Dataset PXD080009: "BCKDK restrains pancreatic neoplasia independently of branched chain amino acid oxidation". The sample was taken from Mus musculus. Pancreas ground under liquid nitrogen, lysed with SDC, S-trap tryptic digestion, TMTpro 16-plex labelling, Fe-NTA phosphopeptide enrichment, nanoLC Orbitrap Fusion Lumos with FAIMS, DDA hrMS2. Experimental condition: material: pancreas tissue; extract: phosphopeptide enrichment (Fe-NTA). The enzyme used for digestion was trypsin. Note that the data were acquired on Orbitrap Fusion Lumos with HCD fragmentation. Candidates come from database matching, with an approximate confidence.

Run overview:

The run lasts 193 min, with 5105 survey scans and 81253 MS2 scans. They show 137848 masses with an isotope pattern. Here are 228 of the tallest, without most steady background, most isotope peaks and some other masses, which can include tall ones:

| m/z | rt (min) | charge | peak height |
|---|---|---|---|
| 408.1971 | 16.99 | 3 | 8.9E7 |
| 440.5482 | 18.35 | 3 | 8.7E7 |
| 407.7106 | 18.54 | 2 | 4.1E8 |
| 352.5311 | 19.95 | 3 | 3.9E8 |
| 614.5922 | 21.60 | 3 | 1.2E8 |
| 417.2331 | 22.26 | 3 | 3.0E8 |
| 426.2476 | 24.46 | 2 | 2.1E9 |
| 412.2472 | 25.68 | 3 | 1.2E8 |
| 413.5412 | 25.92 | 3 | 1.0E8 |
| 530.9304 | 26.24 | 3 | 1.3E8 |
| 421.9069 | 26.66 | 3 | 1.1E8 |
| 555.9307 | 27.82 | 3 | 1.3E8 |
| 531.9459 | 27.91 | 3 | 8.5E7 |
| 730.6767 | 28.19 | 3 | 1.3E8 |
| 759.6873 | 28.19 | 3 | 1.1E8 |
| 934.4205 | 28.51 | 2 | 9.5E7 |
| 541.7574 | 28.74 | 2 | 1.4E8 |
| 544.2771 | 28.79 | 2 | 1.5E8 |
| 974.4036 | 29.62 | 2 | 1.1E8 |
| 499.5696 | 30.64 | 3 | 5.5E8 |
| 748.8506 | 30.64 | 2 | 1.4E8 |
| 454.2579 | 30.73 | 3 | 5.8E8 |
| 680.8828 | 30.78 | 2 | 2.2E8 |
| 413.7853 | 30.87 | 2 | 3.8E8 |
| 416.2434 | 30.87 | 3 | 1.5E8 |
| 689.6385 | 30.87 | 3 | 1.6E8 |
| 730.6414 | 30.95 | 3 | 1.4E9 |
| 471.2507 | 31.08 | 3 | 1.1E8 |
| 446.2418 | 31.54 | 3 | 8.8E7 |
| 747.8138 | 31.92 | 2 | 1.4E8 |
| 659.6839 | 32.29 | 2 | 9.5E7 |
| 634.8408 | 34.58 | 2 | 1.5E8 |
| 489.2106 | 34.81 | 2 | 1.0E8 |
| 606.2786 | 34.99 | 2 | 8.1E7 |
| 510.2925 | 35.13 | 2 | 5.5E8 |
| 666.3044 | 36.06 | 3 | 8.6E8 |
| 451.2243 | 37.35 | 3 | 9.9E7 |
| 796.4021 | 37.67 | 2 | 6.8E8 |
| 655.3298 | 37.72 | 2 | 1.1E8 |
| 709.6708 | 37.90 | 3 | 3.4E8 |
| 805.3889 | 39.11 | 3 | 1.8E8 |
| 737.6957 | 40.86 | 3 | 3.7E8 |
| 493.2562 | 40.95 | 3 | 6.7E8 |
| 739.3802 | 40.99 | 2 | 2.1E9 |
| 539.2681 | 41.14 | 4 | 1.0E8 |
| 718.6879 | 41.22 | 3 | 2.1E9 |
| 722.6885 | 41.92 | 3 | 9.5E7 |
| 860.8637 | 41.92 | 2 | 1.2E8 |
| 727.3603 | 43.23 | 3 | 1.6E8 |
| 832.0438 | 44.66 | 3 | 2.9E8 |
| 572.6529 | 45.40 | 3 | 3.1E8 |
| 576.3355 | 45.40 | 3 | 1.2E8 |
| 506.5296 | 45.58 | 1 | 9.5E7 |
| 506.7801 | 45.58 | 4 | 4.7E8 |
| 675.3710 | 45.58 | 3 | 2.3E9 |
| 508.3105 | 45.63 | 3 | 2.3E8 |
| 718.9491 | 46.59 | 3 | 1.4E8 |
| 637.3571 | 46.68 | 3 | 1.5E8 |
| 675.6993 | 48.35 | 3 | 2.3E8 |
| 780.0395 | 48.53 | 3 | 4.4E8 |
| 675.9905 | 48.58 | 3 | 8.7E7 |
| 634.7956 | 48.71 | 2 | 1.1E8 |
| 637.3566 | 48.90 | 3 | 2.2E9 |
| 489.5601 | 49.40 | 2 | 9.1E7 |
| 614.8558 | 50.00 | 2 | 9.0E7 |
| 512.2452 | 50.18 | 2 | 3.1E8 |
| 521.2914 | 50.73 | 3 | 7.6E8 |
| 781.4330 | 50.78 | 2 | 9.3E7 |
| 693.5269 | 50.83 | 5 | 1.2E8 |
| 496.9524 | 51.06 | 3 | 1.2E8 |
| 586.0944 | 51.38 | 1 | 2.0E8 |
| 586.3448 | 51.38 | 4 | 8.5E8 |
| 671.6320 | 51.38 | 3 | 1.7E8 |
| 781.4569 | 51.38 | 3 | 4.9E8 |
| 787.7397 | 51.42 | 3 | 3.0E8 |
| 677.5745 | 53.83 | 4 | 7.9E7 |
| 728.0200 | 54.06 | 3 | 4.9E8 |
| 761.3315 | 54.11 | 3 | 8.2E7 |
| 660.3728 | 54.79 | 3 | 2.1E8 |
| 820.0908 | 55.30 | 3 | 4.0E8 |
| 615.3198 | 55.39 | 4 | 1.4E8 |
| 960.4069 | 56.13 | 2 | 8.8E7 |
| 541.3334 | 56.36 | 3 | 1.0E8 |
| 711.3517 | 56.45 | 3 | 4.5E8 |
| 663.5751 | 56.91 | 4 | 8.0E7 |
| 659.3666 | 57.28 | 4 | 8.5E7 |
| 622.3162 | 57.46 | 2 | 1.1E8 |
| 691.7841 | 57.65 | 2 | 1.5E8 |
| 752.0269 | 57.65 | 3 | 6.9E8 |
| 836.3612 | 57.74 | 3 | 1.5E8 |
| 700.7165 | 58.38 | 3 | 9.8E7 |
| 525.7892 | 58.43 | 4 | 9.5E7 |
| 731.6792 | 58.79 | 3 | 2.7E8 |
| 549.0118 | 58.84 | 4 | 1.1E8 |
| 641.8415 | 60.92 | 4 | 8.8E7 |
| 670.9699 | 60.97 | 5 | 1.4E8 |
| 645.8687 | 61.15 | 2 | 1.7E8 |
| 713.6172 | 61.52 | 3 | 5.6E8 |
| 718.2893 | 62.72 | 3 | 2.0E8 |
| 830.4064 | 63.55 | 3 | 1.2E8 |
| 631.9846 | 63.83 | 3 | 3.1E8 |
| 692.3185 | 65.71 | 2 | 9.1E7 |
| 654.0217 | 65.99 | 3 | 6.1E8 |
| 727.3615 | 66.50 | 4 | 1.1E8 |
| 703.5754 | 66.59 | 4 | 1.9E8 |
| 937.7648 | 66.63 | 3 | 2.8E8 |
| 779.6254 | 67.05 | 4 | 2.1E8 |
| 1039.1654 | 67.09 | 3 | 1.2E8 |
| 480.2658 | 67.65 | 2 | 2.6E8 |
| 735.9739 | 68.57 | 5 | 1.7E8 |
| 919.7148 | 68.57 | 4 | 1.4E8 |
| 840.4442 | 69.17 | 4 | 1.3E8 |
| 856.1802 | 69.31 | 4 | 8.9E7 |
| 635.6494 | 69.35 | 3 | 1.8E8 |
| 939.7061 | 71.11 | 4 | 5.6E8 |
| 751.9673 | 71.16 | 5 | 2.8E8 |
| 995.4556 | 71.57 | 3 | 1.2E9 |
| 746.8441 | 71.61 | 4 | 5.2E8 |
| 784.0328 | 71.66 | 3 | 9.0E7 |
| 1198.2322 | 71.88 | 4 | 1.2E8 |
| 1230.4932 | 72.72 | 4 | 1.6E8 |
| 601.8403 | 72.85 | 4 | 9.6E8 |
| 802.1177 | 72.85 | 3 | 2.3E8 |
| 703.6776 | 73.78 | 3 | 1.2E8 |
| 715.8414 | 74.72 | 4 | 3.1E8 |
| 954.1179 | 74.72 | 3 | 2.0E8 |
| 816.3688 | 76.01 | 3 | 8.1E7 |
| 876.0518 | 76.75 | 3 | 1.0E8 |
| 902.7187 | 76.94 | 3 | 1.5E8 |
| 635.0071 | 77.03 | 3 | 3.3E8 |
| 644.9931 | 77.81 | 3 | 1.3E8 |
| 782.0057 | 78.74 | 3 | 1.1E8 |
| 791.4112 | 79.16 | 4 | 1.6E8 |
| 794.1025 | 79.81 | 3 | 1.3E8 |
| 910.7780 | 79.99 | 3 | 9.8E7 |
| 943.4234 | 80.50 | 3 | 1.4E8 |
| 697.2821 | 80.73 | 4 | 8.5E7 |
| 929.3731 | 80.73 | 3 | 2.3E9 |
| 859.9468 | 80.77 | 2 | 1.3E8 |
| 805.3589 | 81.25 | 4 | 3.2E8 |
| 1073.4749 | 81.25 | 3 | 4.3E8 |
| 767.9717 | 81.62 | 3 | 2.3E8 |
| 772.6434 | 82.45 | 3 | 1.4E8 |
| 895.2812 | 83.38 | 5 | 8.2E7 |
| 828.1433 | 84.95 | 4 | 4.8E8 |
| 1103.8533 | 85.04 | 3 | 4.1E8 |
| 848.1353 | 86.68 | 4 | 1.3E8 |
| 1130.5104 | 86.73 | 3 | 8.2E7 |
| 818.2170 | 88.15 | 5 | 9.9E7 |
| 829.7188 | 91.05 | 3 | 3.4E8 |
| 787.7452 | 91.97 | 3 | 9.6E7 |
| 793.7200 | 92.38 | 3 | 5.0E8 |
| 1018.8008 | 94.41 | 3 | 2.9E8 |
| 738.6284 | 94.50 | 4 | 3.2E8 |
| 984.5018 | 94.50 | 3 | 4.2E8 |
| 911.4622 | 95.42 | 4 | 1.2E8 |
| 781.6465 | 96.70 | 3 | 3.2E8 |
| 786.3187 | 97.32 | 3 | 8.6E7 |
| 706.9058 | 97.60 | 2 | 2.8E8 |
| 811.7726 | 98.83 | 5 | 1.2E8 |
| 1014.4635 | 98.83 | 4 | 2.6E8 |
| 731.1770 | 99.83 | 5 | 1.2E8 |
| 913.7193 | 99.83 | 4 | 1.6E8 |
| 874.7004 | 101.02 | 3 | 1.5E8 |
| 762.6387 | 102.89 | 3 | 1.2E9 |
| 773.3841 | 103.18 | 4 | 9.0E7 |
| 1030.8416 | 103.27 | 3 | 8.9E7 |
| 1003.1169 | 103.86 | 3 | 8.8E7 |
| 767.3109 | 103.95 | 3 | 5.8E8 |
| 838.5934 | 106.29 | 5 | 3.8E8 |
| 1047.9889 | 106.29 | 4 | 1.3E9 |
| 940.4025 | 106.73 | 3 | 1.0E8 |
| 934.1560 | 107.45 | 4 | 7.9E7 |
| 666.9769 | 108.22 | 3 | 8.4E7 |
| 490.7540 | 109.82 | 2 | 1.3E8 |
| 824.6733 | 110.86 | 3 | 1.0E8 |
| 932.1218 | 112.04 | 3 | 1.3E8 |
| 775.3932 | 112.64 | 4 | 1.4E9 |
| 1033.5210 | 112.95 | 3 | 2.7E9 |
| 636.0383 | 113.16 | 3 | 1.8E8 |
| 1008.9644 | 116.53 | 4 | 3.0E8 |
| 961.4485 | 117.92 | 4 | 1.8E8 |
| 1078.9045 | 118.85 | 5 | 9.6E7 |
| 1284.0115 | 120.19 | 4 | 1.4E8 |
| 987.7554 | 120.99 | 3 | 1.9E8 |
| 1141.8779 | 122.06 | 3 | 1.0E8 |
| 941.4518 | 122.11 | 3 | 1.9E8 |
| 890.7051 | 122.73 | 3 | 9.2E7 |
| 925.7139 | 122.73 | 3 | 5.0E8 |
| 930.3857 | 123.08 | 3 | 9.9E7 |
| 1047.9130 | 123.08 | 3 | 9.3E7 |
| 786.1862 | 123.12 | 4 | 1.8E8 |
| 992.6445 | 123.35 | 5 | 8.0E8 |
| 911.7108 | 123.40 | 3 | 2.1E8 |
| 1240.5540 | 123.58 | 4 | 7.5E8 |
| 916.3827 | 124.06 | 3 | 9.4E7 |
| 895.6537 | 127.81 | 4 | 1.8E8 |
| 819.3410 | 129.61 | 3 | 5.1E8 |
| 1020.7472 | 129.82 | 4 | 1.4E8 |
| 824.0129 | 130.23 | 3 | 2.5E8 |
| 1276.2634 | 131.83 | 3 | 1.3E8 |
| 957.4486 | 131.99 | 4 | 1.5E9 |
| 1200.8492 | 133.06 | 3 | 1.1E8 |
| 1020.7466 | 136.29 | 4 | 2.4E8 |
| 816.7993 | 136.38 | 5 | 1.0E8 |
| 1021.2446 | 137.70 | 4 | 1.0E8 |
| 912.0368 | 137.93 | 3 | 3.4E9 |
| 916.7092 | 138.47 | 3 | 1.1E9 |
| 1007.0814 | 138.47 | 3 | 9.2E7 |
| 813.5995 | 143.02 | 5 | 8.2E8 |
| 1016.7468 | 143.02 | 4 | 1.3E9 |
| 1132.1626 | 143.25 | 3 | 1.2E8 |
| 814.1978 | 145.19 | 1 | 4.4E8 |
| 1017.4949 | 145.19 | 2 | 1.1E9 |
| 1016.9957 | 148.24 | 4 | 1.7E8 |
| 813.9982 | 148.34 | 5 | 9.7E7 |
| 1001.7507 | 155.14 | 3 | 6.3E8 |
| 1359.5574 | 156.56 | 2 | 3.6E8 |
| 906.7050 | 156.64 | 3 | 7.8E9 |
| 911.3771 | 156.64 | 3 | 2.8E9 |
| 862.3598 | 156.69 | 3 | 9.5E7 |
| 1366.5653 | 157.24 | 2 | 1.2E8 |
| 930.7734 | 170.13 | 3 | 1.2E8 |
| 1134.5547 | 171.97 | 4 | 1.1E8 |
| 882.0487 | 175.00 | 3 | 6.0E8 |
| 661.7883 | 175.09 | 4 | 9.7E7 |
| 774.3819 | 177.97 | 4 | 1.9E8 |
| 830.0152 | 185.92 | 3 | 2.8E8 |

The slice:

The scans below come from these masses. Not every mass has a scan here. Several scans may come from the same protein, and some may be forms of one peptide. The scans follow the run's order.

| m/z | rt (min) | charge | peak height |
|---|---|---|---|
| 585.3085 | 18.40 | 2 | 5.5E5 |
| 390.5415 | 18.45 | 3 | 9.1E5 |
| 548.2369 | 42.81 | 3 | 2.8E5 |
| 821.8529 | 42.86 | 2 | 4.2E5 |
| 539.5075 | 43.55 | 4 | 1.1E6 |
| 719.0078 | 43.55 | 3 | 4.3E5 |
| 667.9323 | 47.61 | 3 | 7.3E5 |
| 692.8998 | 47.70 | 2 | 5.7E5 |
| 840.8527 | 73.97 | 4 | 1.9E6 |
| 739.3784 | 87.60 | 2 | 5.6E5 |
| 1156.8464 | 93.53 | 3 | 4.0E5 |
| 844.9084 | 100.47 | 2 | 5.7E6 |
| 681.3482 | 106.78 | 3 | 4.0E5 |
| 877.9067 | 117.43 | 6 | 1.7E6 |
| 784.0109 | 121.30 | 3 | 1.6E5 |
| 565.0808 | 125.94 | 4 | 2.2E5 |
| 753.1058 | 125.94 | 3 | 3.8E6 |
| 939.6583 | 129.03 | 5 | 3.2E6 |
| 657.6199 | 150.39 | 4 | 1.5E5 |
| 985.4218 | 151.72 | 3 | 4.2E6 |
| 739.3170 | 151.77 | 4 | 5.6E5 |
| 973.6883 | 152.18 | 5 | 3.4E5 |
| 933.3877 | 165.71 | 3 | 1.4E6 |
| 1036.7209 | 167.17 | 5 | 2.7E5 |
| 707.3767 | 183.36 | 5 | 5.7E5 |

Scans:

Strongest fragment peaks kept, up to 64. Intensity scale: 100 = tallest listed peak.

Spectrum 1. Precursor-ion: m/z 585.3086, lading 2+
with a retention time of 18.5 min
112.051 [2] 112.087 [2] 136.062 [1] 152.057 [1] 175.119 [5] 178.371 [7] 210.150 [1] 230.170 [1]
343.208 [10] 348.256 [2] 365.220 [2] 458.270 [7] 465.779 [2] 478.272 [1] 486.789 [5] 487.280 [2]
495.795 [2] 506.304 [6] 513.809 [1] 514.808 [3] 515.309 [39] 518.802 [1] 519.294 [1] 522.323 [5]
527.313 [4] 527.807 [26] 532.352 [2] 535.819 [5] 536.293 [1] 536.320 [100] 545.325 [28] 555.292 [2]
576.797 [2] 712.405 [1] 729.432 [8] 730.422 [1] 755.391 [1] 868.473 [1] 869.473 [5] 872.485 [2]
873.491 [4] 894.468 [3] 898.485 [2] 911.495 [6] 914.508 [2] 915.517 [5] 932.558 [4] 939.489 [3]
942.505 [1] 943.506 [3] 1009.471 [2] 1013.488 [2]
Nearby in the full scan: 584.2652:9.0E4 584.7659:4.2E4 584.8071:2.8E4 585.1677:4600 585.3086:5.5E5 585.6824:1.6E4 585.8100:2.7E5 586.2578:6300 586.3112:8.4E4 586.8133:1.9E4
Annotation: y1 +R at 175.119; y3 +PA at 343.208; b2 +[TMTpro]-AR at 532.352; b4-H3PO4 at 729.432; b4-H3PO4++ at 365.220; a1 at 348.256; precursor-H3PO4++ at 536.320; precursor-NH3++ at 576.797; R-NH3 immonium at 112.087
Leading candidate: [TMTpro]-ARQS[Phospho]PAR (85%)

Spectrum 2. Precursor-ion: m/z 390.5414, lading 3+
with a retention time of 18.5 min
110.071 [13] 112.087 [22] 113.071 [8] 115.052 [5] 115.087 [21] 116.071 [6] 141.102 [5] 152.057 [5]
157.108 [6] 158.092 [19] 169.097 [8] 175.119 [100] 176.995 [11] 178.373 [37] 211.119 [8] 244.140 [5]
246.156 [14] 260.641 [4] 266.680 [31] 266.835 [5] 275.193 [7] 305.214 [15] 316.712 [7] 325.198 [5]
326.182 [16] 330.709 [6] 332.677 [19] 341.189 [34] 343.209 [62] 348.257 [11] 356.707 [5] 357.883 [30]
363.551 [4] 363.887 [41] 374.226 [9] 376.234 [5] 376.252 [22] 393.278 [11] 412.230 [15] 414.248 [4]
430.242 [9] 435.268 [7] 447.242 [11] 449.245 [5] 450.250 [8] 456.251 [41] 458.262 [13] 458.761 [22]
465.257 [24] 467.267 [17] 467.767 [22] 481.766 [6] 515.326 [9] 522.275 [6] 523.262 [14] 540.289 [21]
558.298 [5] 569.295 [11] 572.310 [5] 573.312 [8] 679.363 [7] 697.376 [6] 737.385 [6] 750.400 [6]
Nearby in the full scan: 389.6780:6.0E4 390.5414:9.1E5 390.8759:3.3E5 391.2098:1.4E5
Annotation: y1 +R at 175.119; y2 +A at 246.156; y3 +P at 343.209; b1 +[TMTpro]-A at 376.252; b2++ +R at 266.680; b3++ +Q at 330.709; y1-H2O at 157.108; y1-NH3 at 158.092; y3-H2O at 325.198; y3-NH3 at 326.182; y4-H3PO4 at 412.230; y5-H3PO4 at 540.289; b2-NH3 at 515.326; a1 at 348.257; precursor-H3PO4+++ at 357.883; R-NH3 immonium at 112.087; intact tag at 305.214
Leading candidate: [TMTpro]-ARQS[Phospho]PAR (99%)

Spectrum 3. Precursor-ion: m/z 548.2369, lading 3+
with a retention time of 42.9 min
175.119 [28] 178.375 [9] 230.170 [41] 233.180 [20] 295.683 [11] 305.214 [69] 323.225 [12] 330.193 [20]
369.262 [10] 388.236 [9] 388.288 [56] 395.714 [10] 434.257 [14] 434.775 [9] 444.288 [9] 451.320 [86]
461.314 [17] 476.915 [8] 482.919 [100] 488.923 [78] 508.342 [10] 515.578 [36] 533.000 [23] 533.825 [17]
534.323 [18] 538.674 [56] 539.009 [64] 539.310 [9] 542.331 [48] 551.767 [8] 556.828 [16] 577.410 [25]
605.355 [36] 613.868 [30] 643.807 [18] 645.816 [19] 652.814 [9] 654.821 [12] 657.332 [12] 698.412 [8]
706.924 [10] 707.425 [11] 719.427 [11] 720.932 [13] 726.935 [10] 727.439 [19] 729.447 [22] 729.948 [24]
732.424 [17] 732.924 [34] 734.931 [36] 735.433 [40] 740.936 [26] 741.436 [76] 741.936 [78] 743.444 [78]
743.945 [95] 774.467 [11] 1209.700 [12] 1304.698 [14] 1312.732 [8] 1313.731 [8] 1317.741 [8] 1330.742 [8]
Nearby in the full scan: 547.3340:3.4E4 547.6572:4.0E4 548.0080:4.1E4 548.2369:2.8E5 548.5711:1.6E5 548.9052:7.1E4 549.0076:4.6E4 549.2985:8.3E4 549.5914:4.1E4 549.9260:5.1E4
Annotation: y1 +R at 175.119; b1 +[TMTpro]-E at 434.257; b2++ +R at 295.683; y6-H3PO4 at 657.332; b3-H3PO4++ at 330.193; b4-H3PO4++ at 395.714; precursor-H3PO4+++ at 515.578; intact tag at 305.214
Leading candidate: [TMTpro]-ERS[Phospho]MS[Phospho]ENAVR (90%)

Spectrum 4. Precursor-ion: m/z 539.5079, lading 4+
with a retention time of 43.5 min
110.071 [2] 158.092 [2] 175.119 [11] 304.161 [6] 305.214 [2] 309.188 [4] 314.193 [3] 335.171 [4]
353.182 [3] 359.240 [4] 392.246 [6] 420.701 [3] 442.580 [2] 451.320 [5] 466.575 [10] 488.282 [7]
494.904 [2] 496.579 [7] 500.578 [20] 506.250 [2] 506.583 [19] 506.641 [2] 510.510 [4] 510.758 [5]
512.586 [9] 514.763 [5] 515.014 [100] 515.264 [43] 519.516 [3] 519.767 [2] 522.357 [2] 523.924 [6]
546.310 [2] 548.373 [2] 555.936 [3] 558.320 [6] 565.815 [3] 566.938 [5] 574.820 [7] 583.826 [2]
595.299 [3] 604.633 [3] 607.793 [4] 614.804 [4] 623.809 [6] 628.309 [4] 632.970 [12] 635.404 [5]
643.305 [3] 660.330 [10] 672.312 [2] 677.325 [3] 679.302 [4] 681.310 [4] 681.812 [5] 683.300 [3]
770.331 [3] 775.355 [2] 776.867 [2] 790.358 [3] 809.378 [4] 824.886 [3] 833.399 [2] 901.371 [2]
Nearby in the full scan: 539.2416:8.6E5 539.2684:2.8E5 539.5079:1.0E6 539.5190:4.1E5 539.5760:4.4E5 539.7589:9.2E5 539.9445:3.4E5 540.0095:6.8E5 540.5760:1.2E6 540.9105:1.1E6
Annotation: y1 +R at 175.119; y3 +LA at 359.240; y4 +E at 488.282; y6 +GD at 660.330; y7 +D at 775.355; y13+++ at 500.578; b1 +[TMTpro]-S at 392.246; y1-NH3 at 158.092; y6-NH3 at 643.305; y15-H3PO4++ at 833.399; b3-H3PO4 at 558.320; a3 at 628.309; precursor-H3PO4++++ at 515.014; intact tag at 305.214; precursor-H3PO4++++ isotope at 515.264
Leading candidate: [TMTpro]-SPS[Phospho]PGRREEDGDELAR (98%)

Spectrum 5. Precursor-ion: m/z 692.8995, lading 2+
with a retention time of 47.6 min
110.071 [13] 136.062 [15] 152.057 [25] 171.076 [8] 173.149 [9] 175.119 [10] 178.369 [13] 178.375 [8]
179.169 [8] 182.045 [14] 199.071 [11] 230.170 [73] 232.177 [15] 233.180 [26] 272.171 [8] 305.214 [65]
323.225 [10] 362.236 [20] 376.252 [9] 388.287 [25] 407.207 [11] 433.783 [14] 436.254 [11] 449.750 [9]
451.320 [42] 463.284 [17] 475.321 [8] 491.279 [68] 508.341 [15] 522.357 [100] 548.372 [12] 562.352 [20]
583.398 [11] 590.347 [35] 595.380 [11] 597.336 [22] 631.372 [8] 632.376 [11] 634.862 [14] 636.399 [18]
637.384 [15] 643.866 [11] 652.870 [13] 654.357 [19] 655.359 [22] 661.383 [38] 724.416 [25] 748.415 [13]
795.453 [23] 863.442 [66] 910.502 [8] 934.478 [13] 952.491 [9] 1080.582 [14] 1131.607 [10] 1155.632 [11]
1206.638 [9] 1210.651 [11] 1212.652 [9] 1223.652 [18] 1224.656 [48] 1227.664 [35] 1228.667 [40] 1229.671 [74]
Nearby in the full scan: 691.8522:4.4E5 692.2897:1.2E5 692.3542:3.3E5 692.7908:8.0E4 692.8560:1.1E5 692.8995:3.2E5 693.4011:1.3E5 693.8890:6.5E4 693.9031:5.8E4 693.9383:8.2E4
Annotation: y1 +K[TMTpro] at 451.320; y2 +A at 522.357; y3 +D at 637.384; y4 +S at 724.416; y5 +A at 795.453; b1 +[TMTpro]-G at 362.236; b2 +E at 491.279; b3 +V at 590.347; b4 +A at 661.383; b5 +S at 748.415; b6 +D at 863.442; b7 +A at 934.478; a2 at 463.284; a3 at 562.352; intact tag at 305.214
Leading candidate: [TMTpro]-GEVASDAK[TMTpro] (99%)

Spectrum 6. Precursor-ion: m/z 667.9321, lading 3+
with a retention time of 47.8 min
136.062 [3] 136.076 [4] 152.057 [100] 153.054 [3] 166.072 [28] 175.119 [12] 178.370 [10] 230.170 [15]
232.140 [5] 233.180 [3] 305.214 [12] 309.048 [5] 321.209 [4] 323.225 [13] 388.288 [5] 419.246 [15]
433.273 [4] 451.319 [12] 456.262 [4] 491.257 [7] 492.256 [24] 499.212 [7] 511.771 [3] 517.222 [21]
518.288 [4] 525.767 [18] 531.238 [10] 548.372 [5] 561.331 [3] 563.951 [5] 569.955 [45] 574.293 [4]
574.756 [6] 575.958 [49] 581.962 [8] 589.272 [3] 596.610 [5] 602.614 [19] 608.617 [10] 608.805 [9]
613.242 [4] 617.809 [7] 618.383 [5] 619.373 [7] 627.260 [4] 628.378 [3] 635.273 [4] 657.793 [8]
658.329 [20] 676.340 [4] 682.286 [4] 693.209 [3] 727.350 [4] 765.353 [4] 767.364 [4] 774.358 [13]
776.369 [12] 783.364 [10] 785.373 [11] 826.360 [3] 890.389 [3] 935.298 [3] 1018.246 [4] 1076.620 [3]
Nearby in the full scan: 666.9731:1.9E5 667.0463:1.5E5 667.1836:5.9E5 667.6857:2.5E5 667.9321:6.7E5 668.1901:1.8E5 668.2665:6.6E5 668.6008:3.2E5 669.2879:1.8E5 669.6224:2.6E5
Annotation: none
Leading candidate: not identified

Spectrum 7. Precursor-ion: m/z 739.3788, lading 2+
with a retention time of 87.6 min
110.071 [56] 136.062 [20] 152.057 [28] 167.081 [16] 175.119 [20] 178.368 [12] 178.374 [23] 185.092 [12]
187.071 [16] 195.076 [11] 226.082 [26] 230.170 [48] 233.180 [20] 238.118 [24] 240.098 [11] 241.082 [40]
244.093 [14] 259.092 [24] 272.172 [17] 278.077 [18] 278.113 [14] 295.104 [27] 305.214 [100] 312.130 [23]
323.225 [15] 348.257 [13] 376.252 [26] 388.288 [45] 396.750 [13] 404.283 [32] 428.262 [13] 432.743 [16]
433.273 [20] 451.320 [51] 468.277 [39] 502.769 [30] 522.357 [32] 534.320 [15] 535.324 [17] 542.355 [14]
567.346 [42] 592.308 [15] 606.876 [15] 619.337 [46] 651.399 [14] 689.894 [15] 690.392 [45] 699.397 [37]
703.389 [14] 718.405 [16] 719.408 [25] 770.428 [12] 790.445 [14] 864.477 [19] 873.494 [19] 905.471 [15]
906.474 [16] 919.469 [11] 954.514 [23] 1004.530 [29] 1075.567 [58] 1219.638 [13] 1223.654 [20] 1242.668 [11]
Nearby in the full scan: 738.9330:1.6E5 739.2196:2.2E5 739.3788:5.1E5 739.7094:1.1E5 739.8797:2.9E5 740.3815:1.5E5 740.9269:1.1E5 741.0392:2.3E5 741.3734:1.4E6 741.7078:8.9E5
Annotation: none
Leading candidate: unknown

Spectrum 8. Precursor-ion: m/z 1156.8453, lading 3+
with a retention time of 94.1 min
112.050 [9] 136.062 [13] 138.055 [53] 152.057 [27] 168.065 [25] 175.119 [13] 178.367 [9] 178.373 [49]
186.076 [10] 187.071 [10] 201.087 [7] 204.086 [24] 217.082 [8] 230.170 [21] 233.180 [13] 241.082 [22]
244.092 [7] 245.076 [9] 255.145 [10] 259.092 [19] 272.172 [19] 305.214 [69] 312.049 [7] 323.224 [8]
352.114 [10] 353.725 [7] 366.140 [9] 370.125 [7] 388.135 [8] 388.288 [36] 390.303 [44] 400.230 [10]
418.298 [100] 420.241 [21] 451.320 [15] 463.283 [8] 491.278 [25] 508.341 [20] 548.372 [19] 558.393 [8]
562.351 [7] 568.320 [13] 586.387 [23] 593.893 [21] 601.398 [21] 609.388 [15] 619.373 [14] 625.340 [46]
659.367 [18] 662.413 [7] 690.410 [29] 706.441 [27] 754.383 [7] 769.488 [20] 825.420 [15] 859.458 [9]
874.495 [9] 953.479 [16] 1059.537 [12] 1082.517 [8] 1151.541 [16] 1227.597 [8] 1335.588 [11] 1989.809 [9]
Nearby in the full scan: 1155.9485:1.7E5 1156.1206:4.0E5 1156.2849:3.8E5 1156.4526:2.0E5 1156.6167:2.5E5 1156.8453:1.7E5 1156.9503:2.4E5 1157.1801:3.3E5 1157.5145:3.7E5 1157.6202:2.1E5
Annotation: y1 +R at 175.119; y2 +P at 272.172; y4 +GA at 400.230; y6 +PA at 568.320; y7 +G at 625.340; y8 +E at 754.383; y9 +A at 825.420; y11 +GA at 953.479; y12 +E at 1082.517; b1 +[TMTpro]-L at 418.298; b3 +PA at 586.387; b6++ +PAK[TMTpro] at 593.893; y2-NH3 at 255.145; y13-H3PO4 at 1151.541; a1 at 390.303; a3 at 558.393; internal PAK[TMTpro] at 601.398; internal PAPAK[TMTpro] at 769.488; intact tag at 305.214
Leading candidate: [TMTpro]-LPAPAK[TMTpro]PEQDS[Phospho]DS[Phospho]DS[Phospho]EGAAEGPAGAPR (85%)

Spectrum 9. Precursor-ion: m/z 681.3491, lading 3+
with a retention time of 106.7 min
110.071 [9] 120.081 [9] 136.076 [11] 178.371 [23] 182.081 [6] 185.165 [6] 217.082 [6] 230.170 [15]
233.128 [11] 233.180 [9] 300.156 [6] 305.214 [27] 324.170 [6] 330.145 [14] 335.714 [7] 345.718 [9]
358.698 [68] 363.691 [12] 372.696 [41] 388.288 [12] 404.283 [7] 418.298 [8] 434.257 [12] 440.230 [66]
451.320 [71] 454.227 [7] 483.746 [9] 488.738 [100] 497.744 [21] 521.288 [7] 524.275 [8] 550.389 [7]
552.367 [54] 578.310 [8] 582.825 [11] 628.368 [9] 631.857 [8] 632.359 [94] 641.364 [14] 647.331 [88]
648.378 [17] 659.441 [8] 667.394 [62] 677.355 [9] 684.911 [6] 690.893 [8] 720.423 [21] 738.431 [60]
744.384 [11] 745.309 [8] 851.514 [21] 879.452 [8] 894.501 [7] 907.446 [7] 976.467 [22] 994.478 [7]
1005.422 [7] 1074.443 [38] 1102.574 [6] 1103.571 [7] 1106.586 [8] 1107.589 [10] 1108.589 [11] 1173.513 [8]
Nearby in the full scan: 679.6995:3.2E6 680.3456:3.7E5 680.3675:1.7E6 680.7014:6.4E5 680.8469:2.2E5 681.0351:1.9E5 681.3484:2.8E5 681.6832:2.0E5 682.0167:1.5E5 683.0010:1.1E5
Annotation: y1 +K[TMTpro] at 451.320; y2 +T at 552.367; y3 +D at 667.394; y4 +A at 738.431; y5 +L at 851.514; b1 +[TMTpro]-E at 434.257; b2 +S at 521.288; b3 +G at 578.310; b4 +S[Phospho] at 745.309; b6 +PY at 1005.422; y4-H2O at 720.423; b4-H3PO4 at 647.331; b5-H3PO4 at 744.384; b6-H3PO4 at 907.446; b7-H3PO4 at 994.478; b7-H2O at 1074.443; b8-H2O at 1173.513; internal LAD at 300.156; Y immonium at 136.076; intact tag at 305.214
Leading candidate: [TMTpro]-ESGS[Phospho]PYSVLADTK[TMTpro] (99%)

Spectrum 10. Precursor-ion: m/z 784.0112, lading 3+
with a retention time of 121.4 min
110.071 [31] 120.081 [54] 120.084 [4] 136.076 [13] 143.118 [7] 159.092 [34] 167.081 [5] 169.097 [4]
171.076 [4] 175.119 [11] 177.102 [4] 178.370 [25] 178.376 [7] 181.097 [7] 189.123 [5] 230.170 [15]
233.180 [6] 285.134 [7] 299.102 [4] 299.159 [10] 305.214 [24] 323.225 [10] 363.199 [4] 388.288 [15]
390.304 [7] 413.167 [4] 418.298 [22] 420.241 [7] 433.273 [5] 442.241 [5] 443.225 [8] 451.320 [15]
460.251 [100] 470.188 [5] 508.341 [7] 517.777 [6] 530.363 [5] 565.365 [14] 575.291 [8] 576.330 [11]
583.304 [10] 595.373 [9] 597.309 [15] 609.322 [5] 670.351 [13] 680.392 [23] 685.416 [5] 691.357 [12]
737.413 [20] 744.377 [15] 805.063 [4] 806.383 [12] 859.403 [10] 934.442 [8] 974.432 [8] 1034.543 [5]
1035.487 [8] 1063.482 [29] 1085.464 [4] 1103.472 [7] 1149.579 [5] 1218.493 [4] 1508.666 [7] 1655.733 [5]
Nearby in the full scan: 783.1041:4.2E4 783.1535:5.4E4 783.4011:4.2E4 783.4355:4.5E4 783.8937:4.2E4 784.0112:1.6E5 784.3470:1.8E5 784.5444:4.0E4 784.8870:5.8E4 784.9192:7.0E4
Annotation: y1 +R at 175.119; y3 +ST at 363.199; y4 +P at 460.251; y5 +H at 597.309; y5++ at 299.159; y6 +F at 744.377; y7 +D at 859.403; y8 +D at 974.432; y9 +E at 1103.472; y10 +D at 1218.493; b1 +[TMTpro]-L at 418.298; b2 +F at 565.365; b3 +D at 680.392; b4 +G at 737.413; y4-H2O at 442.241; y4-NH3 at 443.225; y9-H2O at 1085.464; b7-H3PO4 at 1034.543; b8-H3PO4 at 1149.579; b11-H3PO4 at 1508.666; b12-H3PO4 at 1655.733; a1 at 390.304; internal FH at 285.134; H immonium at 110.071; F immonium at 120.081; intact tag at 305.214
Leading candidate: [TMTpro]-LFDGLS[Phospho]DDEDDFHPSTR (99%)

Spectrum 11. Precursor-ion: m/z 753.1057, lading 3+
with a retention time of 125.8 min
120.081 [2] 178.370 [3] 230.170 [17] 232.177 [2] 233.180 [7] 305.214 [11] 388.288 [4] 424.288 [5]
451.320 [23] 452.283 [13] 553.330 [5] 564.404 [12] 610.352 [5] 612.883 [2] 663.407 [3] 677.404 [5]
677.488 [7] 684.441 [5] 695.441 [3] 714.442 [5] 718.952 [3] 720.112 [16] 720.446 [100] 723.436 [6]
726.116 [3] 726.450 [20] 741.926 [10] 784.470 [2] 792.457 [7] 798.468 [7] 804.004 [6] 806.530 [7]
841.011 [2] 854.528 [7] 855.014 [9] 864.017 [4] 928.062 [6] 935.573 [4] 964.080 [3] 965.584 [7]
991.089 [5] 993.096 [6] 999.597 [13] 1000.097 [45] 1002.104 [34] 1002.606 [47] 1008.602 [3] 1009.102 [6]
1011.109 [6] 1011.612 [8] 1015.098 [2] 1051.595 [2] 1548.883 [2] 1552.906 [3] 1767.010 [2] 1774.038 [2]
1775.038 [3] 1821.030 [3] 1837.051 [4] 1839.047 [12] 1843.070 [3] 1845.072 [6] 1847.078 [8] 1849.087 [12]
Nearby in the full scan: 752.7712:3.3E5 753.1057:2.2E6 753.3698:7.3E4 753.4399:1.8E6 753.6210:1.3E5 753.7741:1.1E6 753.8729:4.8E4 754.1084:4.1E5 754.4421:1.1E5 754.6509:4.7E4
Annotation: y1 +K[TMTpro] at 451.320; y2 +L at 564.404; y3 +L at 677.488; y4 +E at 806.530; y5 +E at 935.573; y6++ +K[TMTpro] at 684.441; b1 +[TMTpro]-F at 452.283; b2 +T at 553.330; b3 +G at 610.352; b4 +L at 723.436; y7-H3PO4++ at 718.952; y9-H3PO4++ at 804.004; y10-H3PO4++ at 854.528; b5-H3PO4 at 792.457; b6-H3PO4++ at 612.883; b7-H3PO4++ at 677.404; b8-H3PO4++ at 741.926; b9-H3PO4++ at 798.468; b10-H3PO4++ at 855.014; a1 at 424.288; a4 at 695.441; precursor-H3PO4+++ at 720.446; F immonium at 120.081; intact tag at 305.214
Leading candidate: [TMTpro]-FTGLS[Phospho]K[TMTpro]EELLK[TMTpro] (99%)

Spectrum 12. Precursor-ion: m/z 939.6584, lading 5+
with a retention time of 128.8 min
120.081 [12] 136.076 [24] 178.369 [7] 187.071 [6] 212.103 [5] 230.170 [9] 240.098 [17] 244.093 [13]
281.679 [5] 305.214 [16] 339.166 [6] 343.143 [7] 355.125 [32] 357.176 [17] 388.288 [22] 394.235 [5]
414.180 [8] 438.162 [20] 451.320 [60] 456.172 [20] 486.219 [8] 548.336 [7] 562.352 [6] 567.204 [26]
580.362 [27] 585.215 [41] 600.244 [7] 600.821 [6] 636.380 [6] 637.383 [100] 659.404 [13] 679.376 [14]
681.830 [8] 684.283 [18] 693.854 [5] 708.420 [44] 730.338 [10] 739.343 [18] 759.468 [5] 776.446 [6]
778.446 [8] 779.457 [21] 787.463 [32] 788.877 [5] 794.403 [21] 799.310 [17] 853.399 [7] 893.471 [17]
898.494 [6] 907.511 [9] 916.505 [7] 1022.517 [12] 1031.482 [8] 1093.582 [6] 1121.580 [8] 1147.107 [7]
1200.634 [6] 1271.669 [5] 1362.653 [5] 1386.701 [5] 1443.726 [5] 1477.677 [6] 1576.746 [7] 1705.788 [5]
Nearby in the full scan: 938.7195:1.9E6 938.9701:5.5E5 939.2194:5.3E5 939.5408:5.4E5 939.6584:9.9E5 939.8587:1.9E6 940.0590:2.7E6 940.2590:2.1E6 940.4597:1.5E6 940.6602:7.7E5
Annotation: y1 +K[TMTpro] at 451.320; y2 +E at 580.362; y3 +G at 637.383; y4 +A at 708.420; y5 +A at 779.457; y7 +GA at 907.511; y9 +AD at 1093.582; y17++ at 1147.107; y2-H2O at 562.352; y2-H2O++ at 281.679; b2-H3PO4 at 240.098; b3-H3PO4 at 355.125; b4-H3PO4 at 456.172; b5-H3PO4 at 585.215; b6-H3PO4 at 684.283; b7-H3PO4 at 799.310; b9-H3PO4 at 1362.653; b9-H3PO4++ at 681.830; b10-H3PO4 at 1477.677; b10-H3PO4++ at 739.343; b11-H3PO4 at 1576.746; b11-H3PO4++ at 788.877; b12-H3PO4 at 1705.788; b12-H3PO4++ at 853.399; b15-H3PO4++ at 1031.482; internal AD at 187.071; internal QD at 244.093; internal ELN-H2O at 339.166; internal PMN at 343.143; internal ELN at 357.176; internal PMNA at 414.180; internal ELNE at 486.219; internal K[TMTpro]D at 548.336; internal PMNAAD at 600.244; internal PEK[TMTpro] at 659.404; internal DMK[TMTpro] at 679.376; internal K[TMTpro]DVE at 776.446; internal VDMK[TMTpro] at 778.446; internal PEK[TMTpro]Q at 787.463; internal DMK[TMTpro]D at 794.403; intact tag at 305.214
Leading candidate: [Acetyl]-S[Phospho]QDTEVDMK[TMTpro]DVELNELEPEK[TMTpro]QPMNAADGAAAGEK[TMTpro] (99%)

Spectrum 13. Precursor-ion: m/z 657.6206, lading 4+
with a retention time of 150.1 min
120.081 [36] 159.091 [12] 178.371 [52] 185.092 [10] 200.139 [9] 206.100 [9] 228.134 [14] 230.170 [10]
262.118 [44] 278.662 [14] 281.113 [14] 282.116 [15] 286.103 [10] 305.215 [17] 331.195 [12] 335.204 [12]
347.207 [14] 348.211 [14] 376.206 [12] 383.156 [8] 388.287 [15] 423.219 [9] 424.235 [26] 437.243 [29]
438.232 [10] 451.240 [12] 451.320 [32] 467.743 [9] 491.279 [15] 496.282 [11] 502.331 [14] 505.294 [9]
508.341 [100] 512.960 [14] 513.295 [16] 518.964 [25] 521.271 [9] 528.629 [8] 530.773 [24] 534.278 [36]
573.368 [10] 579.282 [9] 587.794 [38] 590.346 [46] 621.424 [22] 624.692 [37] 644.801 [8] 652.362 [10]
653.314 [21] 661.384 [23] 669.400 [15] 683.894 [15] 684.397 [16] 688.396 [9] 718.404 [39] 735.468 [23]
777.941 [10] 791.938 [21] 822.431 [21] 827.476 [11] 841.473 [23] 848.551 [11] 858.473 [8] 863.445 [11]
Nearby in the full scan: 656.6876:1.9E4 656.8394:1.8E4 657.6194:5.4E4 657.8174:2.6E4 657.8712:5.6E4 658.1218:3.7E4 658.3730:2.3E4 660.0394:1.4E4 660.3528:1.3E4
Against scan 5, the neutral mass is about 1242.67 Da heavier. Recurring here: that scan's b2, b3, b4, b6 and y1.
Annotation: y1 +K[TMTpro] at 451.320; y2 +G at 508.341; y3 +L at 621.424; y4 +N at 735.468; y5 +L at 848.551; b2 +[TMTpro]-GE at 491.279; b3 +V at 590.346; b4 +A at 661.384; b6 +SD at 863.445; b8++ +AK[TMTpro] at 683.894; b9-H3PO4++ at 718.404; b10-H3PO4++ at 791.938; b11-H3PO4++ at 841.473; F immonium at 120.081; intact tag at 305.215; b8++ isotope at 684.397
Leading candidate: [TMTpro]-GEVASDAK[TMTpro]S[Phospho]FVLNLGK[TMTpro] (98%)

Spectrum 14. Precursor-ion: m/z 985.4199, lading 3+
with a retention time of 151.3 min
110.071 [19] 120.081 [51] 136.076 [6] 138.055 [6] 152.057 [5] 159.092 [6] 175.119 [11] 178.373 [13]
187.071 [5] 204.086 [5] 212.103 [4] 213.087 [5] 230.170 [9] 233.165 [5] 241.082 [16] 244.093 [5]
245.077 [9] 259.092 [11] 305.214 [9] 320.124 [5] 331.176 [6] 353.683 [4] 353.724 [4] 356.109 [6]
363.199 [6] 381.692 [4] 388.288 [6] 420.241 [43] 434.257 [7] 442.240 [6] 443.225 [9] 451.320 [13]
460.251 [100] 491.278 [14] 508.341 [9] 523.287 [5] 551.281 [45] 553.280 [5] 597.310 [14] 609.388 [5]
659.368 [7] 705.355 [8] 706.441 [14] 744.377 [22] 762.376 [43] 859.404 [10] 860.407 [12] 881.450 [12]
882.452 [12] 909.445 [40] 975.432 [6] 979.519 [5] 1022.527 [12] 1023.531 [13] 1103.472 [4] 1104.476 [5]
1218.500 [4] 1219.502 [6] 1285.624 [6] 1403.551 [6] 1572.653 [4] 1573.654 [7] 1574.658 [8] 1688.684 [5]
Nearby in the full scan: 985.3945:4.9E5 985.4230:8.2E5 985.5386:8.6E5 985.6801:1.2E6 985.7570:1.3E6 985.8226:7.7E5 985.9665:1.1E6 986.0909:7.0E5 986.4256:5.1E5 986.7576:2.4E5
Against scan 10, this peptide measures about 604.23 Da heavier. Shared peaks include that scan's y1, y3, y4, y5, y6, y7, y9 and y10. Shifted by that mass: scan 10's b1 to 1022.527 (b7 here).
Annotation: y1 +R at 175.119; y3 +ST at 363.199; y4 +P at 460.251; y5 +H at 597.310; y6 +F at 744.377; y7 +D at 859.404; y9 +ED at 1103.472; y10 +D at 1218.500; b1 +[TMTpro]-D at 420.241; b2 +M at 551.281; b4 +PG at 705.355; b5 +G at 762.376; b6 +F at 909.445; b7 +L at 1022.527; y4-H2O at 442.240; y4-NH3 at 443.225; y14-H3PO4 at 1572.653; a2 at 523.287; a6 at 881.450; internal PGG at 212.103; internal DE at 245.077; internal FDG at 320.124; H immonium at 110.071; F immonium at 120.081; intact tag at 305.214; a6 isotope at 882.452; b7 isotope at 1023.531; y9 isotope at 1104.476; y10 isotope at 1219.502; y14-H3PO4 isotope at 1573.654; y14-H3PO4 2nd isotope at 1574.658
Leading candidate: [TMTpro]-DMPGGFLFDGLS[Phospho]DDEDDFHPSTR (99%)

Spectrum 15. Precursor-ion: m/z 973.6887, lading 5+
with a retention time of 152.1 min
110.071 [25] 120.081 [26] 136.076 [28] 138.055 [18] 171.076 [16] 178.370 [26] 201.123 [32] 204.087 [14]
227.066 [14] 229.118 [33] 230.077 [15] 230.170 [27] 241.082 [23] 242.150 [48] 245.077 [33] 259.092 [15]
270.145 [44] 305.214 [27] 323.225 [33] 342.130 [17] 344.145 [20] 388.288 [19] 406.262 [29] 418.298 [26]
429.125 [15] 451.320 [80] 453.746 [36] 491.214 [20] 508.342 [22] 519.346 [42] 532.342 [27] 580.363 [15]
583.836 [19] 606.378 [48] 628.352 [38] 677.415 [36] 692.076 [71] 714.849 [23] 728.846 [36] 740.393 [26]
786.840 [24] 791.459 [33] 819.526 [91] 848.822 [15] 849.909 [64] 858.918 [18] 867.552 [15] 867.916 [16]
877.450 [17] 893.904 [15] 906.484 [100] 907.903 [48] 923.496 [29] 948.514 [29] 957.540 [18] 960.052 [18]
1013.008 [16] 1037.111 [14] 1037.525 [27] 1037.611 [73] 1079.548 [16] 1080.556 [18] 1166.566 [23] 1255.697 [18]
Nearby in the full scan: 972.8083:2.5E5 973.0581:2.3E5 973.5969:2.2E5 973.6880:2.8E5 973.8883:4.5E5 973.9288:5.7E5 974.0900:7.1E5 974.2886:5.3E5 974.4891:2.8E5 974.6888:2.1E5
Annotation: y1 +K[TMTpro] at 451.320; y5 at 819.526; y13++ at 1037.611; y13+++ at 692.076; y17+++ at 848.822; b1 +[TMTpro]-T at 406.262; b2 +L at 519.346; b3 +S at 606.378; b4 +A at 677.415; b5 +N at 791.459; b6 +D at 906.484; b7 +M at 1037.525; b8 +E at 1166.566; internal DPE at 342.130; intact tag at 305.214
Leading candidate: [TMTpro]-TLSANDMEDDS[Phospho]VDLIDSDELLDPEDLK[TMTpro]RPDPASLK[TMTpro] (65%); else [TMTpro]-TLSANDMEDDSVDLIDS[Phospho]DELLDPEDLK[TMTpro]RPDPASLK[TMTpro] (25%)
The fragments leave the site open.

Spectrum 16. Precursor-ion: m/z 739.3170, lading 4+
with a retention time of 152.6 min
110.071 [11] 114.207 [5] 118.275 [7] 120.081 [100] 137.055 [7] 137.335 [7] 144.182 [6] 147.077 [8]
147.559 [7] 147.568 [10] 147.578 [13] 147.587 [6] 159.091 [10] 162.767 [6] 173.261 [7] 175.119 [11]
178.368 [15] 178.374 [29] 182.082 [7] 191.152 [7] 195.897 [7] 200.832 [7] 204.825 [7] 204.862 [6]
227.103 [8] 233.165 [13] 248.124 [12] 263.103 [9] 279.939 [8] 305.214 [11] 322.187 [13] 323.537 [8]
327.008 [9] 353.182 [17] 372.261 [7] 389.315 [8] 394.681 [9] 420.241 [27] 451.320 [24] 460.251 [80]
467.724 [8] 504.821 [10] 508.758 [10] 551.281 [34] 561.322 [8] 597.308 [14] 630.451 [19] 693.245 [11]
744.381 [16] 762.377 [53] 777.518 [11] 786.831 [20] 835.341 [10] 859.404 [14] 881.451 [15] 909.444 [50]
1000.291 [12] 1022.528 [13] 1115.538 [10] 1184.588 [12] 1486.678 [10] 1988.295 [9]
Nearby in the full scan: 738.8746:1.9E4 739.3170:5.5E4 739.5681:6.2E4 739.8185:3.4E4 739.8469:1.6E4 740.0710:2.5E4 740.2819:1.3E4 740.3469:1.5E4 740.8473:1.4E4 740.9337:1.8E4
The same neutral mass as scan 14, at another charge. The peaks in common include scan 14's b5, b6, b7, y1, y4, y5, y6 and y7.
Annotation: y1 +R at 175.119; y4 +PST at 460.251; y5 +H at 597.308; y6 +F at 744.381; y7 +D at 859.404; b1 +[TMTpro]-D at 420.241; b2 +M at 551.281; b5 +PGG at 762.377; b6 +F at 909.444; b7 +L at 1022.528; y14-H3PO4++ at 786.831; a6 at 881.451; internal FD at 263.103; H immonium at 110.071; F immonium at 120.081; intact tag at 305.214
Leading candidate: [TMTpro]-DMPGGFLFDGLS[Phospho]DDEDDFHPSTR (99%)

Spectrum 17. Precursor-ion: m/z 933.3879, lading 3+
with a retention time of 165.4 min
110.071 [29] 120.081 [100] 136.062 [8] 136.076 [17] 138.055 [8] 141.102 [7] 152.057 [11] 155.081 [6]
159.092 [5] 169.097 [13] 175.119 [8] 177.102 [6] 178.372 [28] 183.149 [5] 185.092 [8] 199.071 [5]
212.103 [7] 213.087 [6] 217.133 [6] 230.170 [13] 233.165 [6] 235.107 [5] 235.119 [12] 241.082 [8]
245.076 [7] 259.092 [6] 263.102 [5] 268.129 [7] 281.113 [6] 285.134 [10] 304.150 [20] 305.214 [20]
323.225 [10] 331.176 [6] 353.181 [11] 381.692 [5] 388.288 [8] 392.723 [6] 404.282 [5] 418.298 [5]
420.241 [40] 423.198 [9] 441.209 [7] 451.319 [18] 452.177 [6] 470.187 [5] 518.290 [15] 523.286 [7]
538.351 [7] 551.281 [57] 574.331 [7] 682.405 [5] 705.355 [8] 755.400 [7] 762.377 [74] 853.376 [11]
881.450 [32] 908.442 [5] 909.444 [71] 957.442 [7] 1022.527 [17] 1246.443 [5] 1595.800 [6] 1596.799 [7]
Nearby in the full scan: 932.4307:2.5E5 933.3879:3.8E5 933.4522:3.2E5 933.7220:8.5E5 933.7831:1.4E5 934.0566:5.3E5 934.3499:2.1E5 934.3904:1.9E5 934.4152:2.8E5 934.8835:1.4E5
Compared with scan 14, this peptide measures about 156.10 Da lighter. Recurring here: scan 14's b1, b2, b4, b5, b6 and b7. Moved by the same mass: scan 14's y4 to 304.150 (y3 here), y5 to 441.209 (y4 here).
Annotation: y3 +PST at 304.150; y4 +H at 441.209; b1 +[TMTpro]-D at 420.241; b2 +M at 551.281; b4 +PG at 705.355; b5 +G at 762.377; b6 +F at 909.444; b7 +L at 1022.527; y4-H2O at 423.198; y4-H2O++ at 212.103; y11-H3PO4 at 1246.443; a2 at 523.286; a6 at 881.450; internal PG at 155.081; internal PS at 185.092; internal FD-CO at 235.107; internal HP at 235.119; internal DE at 245.076; internal FD at 263.102; internal FH at 285.134; H immonium at 110.071; F immonium at 120.081; intact tag at 305.214
Leading candidate: [TMTpro]-DMPGGFLFDGLS[Phospho]DDEDDFHPST (90%)

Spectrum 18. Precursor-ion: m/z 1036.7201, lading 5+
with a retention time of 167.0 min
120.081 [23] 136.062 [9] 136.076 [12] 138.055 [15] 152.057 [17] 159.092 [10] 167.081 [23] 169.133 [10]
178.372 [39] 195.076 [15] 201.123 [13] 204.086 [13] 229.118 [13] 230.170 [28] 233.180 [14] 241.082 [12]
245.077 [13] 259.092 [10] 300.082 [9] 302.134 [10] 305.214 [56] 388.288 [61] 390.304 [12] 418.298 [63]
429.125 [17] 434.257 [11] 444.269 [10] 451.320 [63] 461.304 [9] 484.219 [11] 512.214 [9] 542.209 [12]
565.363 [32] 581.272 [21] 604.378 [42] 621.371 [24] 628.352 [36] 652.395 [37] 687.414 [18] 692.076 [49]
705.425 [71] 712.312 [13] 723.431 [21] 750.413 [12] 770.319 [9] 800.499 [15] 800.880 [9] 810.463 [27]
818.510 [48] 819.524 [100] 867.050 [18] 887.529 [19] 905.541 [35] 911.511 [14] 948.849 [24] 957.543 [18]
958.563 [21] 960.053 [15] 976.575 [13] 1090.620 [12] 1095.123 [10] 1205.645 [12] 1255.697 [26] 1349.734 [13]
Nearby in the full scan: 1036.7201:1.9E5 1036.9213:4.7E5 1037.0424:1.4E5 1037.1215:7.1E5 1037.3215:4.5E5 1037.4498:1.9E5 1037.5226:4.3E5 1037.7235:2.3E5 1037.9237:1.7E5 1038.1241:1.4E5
Annotation: y1 +K[TMTpro] at 451.320; y5 at 819.524; y10++ at 867.050; y13+++ +PED at 692.076; y14++ +D at 1095.123; b1 +[TMTpro]-L at 418.298; b2 +W at 604.378; b3 +T at 705.425; b4 +L at 818.510; b5 +S at 905.541; b6 +A at 976.575; b7 +N at 1090.620; b8 +D at 1205.645; b3-H2O at 687.414; b4-H2O at 800.499; b5-H2O at 887.529; b6-H2O at 958.563; a1 at 390.304; internal LS at 201.123; internal DL at 229.118; internal ED at 245.077; W immonium at 159.092; intact tag at 305.214
Leading candidate: [TMTpro]-LWTLSANDM[Oxidation]EDDS[Phospho]VDLIDSDELLDPEDLK[TMTpro]RPDPASLK[TMTpro] (50%); else [TMTpro]-LWTLSANDM[Oxidation]EDDSVDLIDS[Phospho]DELLDPEDLK[TMTpro]RPDPASLK[TMTpro] (40%)
The fragments leave the site open.

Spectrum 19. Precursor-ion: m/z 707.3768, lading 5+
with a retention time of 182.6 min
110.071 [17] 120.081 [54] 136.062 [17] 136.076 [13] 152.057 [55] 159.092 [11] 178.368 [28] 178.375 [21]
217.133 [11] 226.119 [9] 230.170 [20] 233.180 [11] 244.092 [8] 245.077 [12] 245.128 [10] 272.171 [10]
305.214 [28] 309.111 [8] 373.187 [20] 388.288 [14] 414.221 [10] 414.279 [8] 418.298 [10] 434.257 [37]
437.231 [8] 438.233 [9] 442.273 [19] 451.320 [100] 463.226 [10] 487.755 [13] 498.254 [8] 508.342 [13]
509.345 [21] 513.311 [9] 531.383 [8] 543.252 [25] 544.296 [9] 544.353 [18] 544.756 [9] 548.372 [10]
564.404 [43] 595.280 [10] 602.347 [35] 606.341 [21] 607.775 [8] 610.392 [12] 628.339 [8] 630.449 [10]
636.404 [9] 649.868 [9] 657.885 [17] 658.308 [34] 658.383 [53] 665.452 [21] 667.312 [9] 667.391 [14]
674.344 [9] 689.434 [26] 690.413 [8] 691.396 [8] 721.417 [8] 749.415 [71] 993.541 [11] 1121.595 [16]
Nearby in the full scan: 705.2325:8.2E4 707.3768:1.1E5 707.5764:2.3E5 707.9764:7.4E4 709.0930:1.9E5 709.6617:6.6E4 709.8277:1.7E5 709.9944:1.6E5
Annotation: y1 +K[TMTpro] at 451.320; y2 +I at 564.404; y3 +T at 665.452; b1 +[TMTpro]-E at 434.257; b3 +PA at 602.347; b4 +F at 749.415; b6 +PF at 993.541; b7 +Q at 1121.595; a4 at 721.417; internal PFQ at 373.187; F immonium at 120.081; intact tag at 305.214
Leading candidate: [TMTpro]-EPAFPFQPGSITEVC[Carbamidomethyl]ITFDQADLTIK[TMTpro] (90%)

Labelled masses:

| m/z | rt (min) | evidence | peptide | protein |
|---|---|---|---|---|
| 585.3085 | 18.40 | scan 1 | [TMTpro]-ARQS[Phospho]PAR | Nfatc2ip |
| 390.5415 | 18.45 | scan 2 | [TMTpro]-ARQS[Phospho]PAR | Nfatc2ip |
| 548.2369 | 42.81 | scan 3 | [TMTpro]-ERS[Phospho]MS[Phospho]ENAVR | Mff (or a close relative) |
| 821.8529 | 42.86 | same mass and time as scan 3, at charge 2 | [TMTpro]-ERS[Phospho]MS[Phospho]ENAVR | Mff (or a close relative) |
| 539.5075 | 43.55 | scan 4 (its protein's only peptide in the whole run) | [TMTpro]-SPS[Phospho]PGRREEDGDELAR | Cpox (rests on one peptide) |
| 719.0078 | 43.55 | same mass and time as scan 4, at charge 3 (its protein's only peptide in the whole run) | [TMTpro]-SPS[Phospho]PGRREEDGDELAR | Cpox (rests on one peptide) |
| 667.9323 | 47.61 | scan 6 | unlabelled | - |
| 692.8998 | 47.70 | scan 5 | [TMTpro]-GEVASDAK[TMTpro] | Lgals1 |
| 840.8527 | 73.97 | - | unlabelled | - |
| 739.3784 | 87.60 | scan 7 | unlabelled | - |
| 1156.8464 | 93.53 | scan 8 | [TMTpro]-LPAPAK[TMTpro]PEQDS[Phospho]DS[Phospho]DS[Phospho]EGAAEGPAGAPR | Nfatc2ip |
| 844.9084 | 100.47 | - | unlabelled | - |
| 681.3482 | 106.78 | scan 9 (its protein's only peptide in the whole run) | [TMTpro]-ESGS[Phospho]PYSVLADTK[TMTpro] | Znf652 (rests on one peptide) |
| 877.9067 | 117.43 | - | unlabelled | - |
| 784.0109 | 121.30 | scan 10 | [TMTpro]-LFDGLS[Phospho]DDEDDFHPSTR | Ubl7 |
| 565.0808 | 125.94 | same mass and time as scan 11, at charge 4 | [TMTpro]-FTGLS[Phospho]K[TMTpro]EELLK[TMTpro] | Slc3a2 |
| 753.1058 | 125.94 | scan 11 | [TMTpro]-FTGLS[Phospho]K[TMTpro]EELLK[TMTpro] | Slc3a2 |
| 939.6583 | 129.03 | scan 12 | [Acetyl]-S[Phospho]QDTEVDMK[TMTpro]DVELNELEPEK[TMTpro]QPMNAADGAAAGEK[TMTpro] | Slc3a2 |
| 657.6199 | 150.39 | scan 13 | [TMTpro]-GEVASDAK[TMTpro]S[Phospho]FVLNLGK[TMTpro] | Lgals1 |
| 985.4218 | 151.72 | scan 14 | [TMTpro]-DMPGGFLFDGLS[Phospho]DDEDDFHPSTR | Ubl7 |
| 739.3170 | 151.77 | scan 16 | [TMTpro]-DMPGGFLFDGLS[Phospho]DDEDDFHPSTR | Ubl7 |
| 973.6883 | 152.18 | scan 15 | [TMTpro]-TLSANDMEDDS[Phospho]VDLIDSDELLDPEDLK[TMTpro]RPDPASLK[TMTpro] (site uncertain) | Ciapin1 |
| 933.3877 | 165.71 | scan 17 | [TMTpro]-DMPGGFLFDGLS[Phospho]DDEDDFHPST | Ubl7 |
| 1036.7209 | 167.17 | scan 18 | [TMTpro]-LWTLSANDM[Oxidation]EDDS[Phospho]VDLIDSDELLDPEDLK[TMTpro]RPDPASLK[TMTpro] (site uncertain) | Ciapin1 |
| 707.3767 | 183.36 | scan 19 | [TMTpro]-EPAFPFQPGSITEVC[Carbamidomethyl]ITFDQADLTIK[TMTpro] | Lgals1 |

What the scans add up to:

- Scans 1, 2 and 8: 2 peptides of NFATC2-interacting protein (Nfatc2ip, O09130). These scans cover residues 31-37 and 69-95 of its 412 residues.
- Scans 5, 13 and 19: 3 peptides of Galectin-1 (Lgals1, P16045). These scans cover residues 22-37 and 75-100 of its 135 residues.
- Scans 10, 14, 16 and 17: 3 peptides of Ubiquitin-like protein 7 (Ubl7, Q91W67). These scans cover residues 219-241 of its 380 residues.
- Scans 11 and 12: 2 peptides of Amino acid transporter heavy chain SLC3A2 (Slc3a2, P10852). These scans cover residues 2-35 and 54-64 of its 526 residues.
- Scans 15 and 18: 2 peptides of Anamorsin (Ciapin1, Q8WTY4). These scans cover residues 195-231 of its 309 residues.